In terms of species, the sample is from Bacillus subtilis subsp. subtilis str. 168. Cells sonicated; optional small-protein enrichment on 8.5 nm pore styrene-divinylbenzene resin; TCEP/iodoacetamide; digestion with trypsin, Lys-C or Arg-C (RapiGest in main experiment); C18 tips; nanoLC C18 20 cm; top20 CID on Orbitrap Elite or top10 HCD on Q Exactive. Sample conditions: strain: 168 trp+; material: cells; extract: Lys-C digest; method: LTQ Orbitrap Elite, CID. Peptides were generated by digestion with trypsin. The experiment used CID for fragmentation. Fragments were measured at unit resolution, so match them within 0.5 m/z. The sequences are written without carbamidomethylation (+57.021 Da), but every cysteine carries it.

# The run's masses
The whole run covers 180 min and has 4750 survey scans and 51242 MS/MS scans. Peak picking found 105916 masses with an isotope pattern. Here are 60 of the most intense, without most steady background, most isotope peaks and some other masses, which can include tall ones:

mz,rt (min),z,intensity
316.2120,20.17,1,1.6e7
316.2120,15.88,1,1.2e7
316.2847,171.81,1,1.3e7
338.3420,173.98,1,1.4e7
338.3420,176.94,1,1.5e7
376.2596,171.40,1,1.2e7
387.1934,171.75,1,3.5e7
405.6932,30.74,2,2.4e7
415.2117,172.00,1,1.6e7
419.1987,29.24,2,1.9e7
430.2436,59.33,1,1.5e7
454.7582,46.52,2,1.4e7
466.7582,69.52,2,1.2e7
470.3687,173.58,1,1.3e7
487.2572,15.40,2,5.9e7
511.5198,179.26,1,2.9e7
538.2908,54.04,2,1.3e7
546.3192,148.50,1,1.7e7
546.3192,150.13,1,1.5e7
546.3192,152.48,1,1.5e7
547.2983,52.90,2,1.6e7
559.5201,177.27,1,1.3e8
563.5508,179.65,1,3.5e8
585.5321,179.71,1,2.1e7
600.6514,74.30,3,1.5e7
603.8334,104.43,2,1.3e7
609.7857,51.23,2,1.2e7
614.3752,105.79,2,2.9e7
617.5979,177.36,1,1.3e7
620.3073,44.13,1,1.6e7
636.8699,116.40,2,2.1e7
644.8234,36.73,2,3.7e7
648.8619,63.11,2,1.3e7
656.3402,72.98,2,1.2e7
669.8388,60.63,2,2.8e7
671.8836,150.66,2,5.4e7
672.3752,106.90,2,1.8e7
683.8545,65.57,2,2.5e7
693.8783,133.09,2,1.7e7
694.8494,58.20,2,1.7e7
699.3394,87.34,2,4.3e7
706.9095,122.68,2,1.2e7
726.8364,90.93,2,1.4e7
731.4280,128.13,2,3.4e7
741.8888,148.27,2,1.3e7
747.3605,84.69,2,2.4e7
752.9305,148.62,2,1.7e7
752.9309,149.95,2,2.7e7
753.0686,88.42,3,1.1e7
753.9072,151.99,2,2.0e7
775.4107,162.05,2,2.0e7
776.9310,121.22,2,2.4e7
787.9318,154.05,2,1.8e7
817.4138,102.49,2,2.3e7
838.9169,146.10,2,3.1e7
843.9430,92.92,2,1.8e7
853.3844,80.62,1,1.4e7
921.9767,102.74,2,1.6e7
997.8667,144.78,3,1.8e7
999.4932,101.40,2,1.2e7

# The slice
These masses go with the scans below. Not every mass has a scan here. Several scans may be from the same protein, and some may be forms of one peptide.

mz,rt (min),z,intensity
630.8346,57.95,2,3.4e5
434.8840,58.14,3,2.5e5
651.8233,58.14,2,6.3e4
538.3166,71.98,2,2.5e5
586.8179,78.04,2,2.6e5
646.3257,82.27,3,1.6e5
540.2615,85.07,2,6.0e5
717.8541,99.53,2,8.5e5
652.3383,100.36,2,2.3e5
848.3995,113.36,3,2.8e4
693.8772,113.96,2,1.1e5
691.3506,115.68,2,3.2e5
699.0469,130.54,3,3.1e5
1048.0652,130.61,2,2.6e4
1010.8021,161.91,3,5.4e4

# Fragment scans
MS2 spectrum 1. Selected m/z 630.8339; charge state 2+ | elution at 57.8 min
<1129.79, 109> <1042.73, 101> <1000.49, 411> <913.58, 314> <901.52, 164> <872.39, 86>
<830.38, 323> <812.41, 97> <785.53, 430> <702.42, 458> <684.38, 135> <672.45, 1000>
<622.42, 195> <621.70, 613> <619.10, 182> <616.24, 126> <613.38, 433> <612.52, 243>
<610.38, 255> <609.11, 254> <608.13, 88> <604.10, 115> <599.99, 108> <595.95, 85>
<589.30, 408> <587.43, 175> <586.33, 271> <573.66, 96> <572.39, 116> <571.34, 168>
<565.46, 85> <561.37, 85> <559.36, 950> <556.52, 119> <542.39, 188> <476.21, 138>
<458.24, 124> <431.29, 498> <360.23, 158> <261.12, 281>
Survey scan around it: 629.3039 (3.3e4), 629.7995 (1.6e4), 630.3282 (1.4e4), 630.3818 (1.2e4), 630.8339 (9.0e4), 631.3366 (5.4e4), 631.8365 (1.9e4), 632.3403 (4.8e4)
Best match: MSEQLIQAVNK
Confidence in the match: 99%
Peaks accounted for: 261.12 -> y2, 360.23 -> y3, 431.29 -> y4, 559.36 -> y5, 672.45 -> y6, 785.53 -> y7, 913.58 -> y8, 1042.73 -> y9, 1129.79 -> y10, 565.46 -> y10 2+, 476.21 -> b4, 589.30 -> b5, 702.42 -> b6, 830.38 -> b7, 901.52 -> b8, 1000.49 -> b9, 542.39 -> y5-NH3, 556.52 -> y10-H2O 2+, 458.24 -> b4-H2O, 571.34 -> b5-H2O, 684.38 -> b6-H2O, 812.41 -> b7-H2O, 621.70 -> parent-H2O 2+

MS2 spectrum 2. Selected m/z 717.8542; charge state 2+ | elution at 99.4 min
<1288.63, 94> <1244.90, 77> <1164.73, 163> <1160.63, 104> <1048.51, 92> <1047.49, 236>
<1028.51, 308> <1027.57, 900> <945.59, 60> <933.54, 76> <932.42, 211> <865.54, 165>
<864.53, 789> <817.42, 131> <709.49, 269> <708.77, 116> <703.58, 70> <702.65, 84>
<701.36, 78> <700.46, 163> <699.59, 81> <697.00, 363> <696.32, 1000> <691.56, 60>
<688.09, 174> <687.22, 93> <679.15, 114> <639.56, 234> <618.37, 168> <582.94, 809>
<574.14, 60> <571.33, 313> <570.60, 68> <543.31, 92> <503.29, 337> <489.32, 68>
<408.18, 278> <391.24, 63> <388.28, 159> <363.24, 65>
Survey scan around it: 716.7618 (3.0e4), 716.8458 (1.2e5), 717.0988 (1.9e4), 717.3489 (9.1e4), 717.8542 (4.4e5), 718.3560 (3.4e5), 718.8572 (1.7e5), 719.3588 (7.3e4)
Best match: not identified

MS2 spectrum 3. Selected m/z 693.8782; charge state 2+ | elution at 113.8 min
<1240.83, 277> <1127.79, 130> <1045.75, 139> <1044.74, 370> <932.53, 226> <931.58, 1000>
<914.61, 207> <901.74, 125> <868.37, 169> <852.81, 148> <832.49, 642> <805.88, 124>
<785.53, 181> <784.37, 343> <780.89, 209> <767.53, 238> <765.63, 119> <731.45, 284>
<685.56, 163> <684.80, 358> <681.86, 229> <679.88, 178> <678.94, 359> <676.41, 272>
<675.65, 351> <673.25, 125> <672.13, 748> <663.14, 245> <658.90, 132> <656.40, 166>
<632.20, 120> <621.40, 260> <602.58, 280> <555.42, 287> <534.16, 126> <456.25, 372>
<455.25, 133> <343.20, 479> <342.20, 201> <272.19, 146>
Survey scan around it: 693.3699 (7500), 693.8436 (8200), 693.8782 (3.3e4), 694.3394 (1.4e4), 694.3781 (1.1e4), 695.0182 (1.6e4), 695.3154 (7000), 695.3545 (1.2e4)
Best match: [Carbamyl]-DIAIVTENEVIK
Confidence in the match: 85%
Could also be: other - 15%
Peaks accounted for: 602.58 -> y5, 731.45 -> y6, 832.49 -> y7, 931.58 -> y8, 1044.74 -> y9, 272.19 -> b2, 343.20 -> b3, 456.25 -> b4, 555.42 -> b5, 656.40 -> b6, 1240.83 -> b11, 914.61 -> y8-NH3, 767.53 -> b7-H2O, 684.80 -> parent-H2O 2+, 932.53 -> y8 13C, 1045.75 -> y9 13C

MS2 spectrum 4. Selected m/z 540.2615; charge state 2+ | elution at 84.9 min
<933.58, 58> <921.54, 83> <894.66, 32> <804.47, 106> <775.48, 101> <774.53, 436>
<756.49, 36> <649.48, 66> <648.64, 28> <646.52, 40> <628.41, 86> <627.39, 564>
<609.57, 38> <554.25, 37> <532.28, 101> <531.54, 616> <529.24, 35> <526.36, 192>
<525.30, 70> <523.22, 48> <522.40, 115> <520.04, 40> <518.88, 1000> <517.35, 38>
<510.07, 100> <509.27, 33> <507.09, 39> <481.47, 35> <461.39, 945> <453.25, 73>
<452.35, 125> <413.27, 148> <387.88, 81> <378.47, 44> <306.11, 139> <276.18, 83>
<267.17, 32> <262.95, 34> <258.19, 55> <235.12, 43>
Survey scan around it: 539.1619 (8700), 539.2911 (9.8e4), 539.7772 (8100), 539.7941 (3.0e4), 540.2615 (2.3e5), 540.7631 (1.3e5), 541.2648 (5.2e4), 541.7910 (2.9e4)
Best match: [Carbamyl]-DFFTLHEK
Confidence in the match: 80%
Could also be: other - 20%
Peaks accounted for: 276.18 -> y2, 413.27 -> y3, 526.36 -> y4, 627.39 -> y5, 774.53 -> y6, 387.88 -> y6 2+, 921.54 -> y7, 461.39 -> y7 2+, 306.11 -> b2, 453.25 -> b3, 554.25 -> b4, 804.47 -> b6, 933.58 -> b7, 258.19 -> y2-H2O, 509.27 -> y4-NH3, 756.49 -> y6-H2O, 452.35 -> y7-H2O 2+, 649.48 -> b5-H2O, 531.54 -> parent-H2O 2+, 628.41 -> y5 13C, 775.48 -> y6 13C

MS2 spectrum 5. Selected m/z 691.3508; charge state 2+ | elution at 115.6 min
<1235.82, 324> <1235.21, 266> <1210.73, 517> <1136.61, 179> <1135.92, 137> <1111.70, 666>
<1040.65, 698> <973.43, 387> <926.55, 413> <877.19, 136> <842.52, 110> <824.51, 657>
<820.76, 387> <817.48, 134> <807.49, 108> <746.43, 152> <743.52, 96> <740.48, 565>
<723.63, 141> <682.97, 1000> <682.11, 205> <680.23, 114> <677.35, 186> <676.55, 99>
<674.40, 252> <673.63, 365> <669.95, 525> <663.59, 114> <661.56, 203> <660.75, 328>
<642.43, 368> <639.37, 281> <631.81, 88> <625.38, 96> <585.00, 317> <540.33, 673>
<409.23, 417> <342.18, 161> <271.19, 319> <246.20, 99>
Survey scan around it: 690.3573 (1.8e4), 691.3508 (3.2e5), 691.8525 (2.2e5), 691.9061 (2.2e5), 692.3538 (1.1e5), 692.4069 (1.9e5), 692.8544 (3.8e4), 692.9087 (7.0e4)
Best match: [Carbamyl]-QVANWTVMYVK
Confidence in the match: 90%
Peaks accounted for: 246.20 -> y2, 409.23 -> y3, 540.33 -> y4, 639.37 -> y5, 740.48 -> y6, 926.55 -> y7, 1040.65 -> y8, 1111.70 -> y9, 1210.73 -> y10, 271.19 -> b2, 342.18 -> b3, 642.43 -> b5, 743.52 -> b6, 842.52 -> b7, 973.43 -> b8, 1136.61 -> b9, 1235.82 -> b10, 625.38 -> b5-NH3, 824.51 -> b7-H2O

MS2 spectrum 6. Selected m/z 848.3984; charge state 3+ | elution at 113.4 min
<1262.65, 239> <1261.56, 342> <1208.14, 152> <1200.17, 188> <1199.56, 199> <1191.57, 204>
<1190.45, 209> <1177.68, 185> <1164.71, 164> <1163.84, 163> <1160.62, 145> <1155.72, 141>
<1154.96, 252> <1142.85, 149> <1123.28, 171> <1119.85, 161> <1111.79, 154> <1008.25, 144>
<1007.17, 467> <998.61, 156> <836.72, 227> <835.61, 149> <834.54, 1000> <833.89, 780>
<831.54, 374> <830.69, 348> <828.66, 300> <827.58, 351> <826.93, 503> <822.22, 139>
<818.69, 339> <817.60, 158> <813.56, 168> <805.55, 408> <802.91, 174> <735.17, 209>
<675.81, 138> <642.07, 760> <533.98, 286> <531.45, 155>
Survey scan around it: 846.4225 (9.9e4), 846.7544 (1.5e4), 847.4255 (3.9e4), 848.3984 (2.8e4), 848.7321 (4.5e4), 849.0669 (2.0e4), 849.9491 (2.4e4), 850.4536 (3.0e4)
Best match: no peptide assigned

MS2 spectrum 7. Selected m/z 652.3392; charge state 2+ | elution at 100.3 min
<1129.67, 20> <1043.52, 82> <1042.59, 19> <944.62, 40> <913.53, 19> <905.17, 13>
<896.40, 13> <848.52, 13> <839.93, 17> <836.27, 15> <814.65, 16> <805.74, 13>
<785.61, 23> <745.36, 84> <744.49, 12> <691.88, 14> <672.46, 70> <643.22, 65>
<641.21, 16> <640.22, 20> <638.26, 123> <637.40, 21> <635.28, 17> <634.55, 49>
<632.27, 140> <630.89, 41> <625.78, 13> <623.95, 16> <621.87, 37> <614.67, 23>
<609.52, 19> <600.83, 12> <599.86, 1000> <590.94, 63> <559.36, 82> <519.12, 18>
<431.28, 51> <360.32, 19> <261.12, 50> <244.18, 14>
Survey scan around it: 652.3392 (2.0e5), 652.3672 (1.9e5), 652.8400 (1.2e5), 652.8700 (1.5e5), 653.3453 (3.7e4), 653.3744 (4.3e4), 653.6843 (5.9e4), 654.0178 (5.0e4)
Against scan 1, this peptide measures about 43.01 Da heavier. Shared peaks include that scan's y2, y4, y5, y6 and y7. Moved by the same mass: scan 1's b5 to 632.27, b6 to 745.36, b8 to 944.62, b9 to 1043.52.
Best match: [Carbamyl]-MSEQLIQAVNK
Confidence in the match: 90%
Peaks accounted for: 261.12 -> y2, 431.28 -> y4, 559.36 -> y5, 672.46 -> y6, 785.61 -> y7, 632.27 -> b5, 745.36 -> b6, 944.62 -> b8, 1043.52 -> b9, 643.22 -> parent-H2O 2+

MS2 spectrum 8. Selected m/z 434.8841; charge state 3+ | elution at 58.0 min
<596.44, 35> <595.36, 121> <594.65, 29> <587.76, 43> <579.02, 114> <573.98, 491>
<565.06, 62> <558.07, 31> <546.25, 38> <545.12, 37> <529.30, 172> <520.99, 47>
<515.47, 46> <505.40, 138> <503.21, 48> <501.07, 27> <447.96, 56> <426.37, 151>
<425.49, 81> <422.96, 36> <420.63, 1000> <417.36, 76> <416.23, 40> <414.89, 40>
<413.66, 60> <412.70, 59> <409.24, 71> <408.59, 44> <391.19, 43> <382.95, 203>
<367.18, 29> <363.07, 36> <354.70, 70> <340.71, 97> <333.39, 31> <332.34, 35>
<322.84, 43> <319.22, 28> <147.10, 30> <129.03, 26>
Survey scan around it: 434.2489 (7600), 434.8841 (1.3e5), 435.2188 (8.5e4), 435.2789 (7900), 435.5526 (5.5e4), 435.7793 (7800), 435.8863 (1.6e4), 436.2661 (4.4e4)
Best match: [Carbamyl]-LHNYHWYVK
Confidence in the match: 90%
Peaks accounted for: 147.10 -> y1, 409.24 -> y3, 595.36 -> y4, 505.40 -> y7 2+, 573.98 -> y8 2+, 382.95 -> y8 3+, 354.70 -> b5 2+, 529.30 -> b7 2+, 579.02 -> b8 2+, 596.44 -> y4 13C

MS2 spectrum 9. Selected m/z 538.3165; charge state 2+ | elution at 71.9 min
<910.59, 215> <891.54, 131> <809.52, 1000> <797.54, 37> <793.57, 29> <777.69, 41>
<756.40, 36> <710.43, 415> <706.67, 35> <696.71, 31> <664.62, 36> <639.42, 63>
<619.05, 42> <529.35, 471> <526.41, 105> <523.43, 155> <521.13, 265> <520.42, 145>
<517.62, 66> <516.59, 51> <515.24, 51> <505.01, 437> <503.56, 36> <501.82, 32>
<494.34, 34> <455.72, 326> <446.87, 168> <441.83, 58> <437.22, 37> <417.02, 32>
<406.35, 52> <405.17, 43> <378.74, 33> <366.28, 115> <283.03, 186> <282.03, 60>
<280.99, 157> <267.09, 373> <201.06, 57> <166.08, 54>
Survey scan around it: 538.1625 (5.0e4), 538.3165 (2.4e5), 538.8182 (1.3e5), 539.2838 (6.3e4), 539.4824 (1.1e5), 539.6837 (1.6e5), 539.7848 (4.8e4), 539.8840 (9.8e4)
Best match: IANARLAVTF
Confidence in the match: 99%
Peaks accounted for: 166.08 -> y1, 267.09 -> y2, 366.28 -> y3, 437.22 -> y4, 891.54 -> y8, 526.41 -> b5, 639.42 -> b6, 710.43 -> b7, 809.52 -> b8, 910.59 -> b9, 455.72 -> b9 2+, 529.35 -> parent-H2O 2+

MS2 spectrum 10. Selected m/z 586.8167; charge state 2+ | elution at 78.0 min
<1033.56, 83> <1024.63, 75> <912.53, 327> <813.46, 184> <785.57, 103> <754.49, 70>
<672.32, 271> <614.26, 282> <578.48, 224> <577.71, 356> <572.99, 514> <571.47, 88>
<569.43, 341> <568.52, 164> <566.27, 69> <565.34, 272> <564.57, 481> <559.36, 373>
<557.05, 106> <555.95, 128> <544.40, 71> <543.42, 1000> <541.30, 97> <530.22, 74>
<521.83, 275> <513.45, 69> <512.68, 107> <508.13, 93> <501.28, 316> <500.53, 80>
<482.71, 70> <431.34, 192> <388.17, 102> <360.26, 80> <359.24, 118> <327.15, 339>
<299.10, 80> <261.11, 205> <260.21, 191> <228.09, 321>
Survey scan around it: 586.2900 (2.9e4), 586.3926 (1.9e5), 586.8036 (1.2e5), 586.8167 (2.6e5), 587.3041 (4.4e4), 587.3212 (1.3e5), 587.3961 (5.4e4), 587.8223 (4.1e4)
Compared with scan 7, the neutral mass is about 131.05 Da lighter. The peaks in common include scan 7's y2, y4, y5, y6 and y7. Moved by the same mass: that scan's b5 to 501.28 (b4 here), b6 to 614.26 (b5 here), b8 to 813.46 (b7 here), b9 to 912.53 (b8 here).
Best match: [Carbamyl]-SEQLIQAVNK
Confidence in the match: 85%
Could also be: other - 15%
Peaks accounted for: 261.11 -> y2, 431.34 -> y4, 559.36 -> y5, 672.32 -> y6, 785.57 -> y7, 521.83 -> y9 2+, 260.21 -> b2, 388.17 -> b3, 501.28 -> b4, 614.26 -> b5, 813.46 -> b7, 912.53 -> b8, 1024.63 -> y9-H2O, 577.71 -> parent-H2O 2+

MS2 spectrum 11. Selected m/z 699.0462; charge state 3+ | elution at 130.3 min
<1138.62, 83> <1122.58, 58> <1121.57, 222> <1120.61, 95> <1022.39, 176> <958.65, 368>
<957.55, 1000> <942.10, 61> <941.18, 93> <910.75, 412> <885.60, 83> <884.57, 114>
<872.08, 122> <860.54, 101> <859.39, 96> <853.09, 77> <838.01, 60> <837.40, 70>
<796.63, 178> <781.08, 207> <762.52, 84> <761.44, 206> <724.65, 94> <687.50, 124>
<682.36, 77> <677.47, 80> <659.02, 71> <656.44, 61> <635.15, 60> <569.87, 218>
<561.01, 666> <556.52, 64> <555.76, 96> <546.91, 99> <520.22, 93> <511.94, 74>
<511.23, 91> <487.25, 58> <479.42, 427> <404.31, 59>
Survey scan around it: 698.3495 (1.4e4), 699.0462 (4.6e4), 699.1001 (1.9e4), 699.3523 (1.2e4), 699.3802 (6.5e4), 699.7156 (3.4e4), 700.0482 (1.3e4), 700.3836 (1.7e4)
Best match: QFDISERYVPVMLISIGK
Confidence in the match: 90%
Peaks accounted for: 404.31 -> y4, 761.44 -> y7, 860.54 -> y8, 957.55 -> y9, 479.42 -> y9 2+, 796.63 -> y14 2+, 853.09 -> y15 2+, 910.75 -> y16 2+, 656.44 -> y17 3+, 1138.62 -> b9, 569.87 -> b9 2+, 487.25 -> b4-NH3, 859.39 -> b7-NH3, 1022.39 -> b8-NH3, 1120.61 -> b9-H2O, 561.01 -> b9-H2O 2+, 659.02 -> b11-H2O 2+, 781.08 -> b13-H2O 2+, 837.40 -> b14-H2O 2+, 762.52 -> y7 13C, 958.65 -> y9 13C

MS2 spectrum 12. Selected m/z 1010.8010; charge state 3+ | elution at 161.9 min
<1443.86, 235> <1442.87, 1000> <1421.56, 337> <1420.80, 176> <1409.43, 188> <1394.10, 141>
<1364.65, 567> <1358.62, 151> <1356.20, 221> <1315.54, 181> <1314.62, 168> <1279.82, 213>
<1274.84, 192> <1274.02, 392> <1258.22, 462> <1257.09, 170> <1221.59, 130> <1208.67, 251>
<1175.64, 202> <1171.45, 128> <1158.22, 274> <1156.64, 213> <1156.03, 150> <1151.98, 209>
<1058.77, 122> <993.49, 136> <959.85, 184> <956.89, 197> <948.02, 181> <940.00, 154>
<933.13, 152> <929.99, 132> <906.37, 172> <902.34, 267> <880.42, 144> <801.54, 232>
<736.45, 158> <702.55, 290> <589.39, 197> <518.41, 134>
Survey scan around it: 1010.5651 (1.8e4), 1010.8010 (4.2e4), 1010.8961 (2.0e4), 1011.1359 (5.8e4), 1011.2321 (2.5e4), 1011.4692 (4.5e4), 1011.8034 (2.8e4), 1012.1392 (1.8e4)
Best match: [Carbamyl]-EAAGNETAEQMVQSVYDDFTVIAEELK
Confidence in the match: 60%
Could also be: other - 40%
Peaks accounted for: 518.41 -> y4, 589.39 -> y5, 702.55 -> y6, 801.54 -> y7, 1279.82 -> y11, 1442.87 -> y12, 1158.22 -> y20 2+, 1208.67 -> y21 2+, 1358.62 -> y24 2+, 1394.10 -> y25 2+, 1175.64 -> b11, 1221.59 -> b22 2+, 1257.09 -> b23 2+, 736.45 -> b14-H2O 2+, 1443.86 -> y12 13C

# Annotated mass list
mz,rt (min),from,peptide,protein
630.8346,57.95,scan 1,MSEQLIQAVNK,dps
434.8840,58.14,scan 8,[Carbamyl]-LHNYHWYVK,dps
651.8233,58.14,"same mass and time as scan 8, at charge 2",[Carbamyl]-LHNYHWYVK,dps
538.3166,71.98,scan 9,IANARLAVTF,rimP
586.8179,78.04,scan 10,[Carbamyl]-SEQLIQAVNK,dps
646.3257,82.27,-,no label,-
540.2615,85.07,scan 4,[Carbamyl]-DFFTLHEK (uncertain),"dps, if the peptide is right"
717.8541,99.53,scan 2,no label,-
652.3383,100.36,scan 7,[Carbamyl]-MSEQLIQAVNK,dps
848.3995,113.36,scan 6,no label,-
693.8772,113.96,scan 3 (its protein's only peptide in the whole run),[Carbamyl]-DIAIVTENEVIK,nagA (rests on one peptide)
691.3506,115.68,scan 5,[Carbamyl]-QVANWTVMYVK,dps
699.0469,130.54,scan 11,QFDISERYVPVMLISIGK,yodC
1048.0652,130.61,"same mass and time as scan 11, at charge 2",QFDISERYVPVMLISIGK,yodC
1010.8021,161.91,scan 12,[Carbamyl]-EAAGNETAEQMVQSVYDDFTVIAEELK (uncertain),"dps, if the peptide is right"

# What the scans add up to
- Scans 1, 5, 7, 8 and 10: 4 peptides of General stress protein 20U (dps, P80879). These scans cover residues 1-31 of its 145 residues. Scans 4 and 12 may belong here too.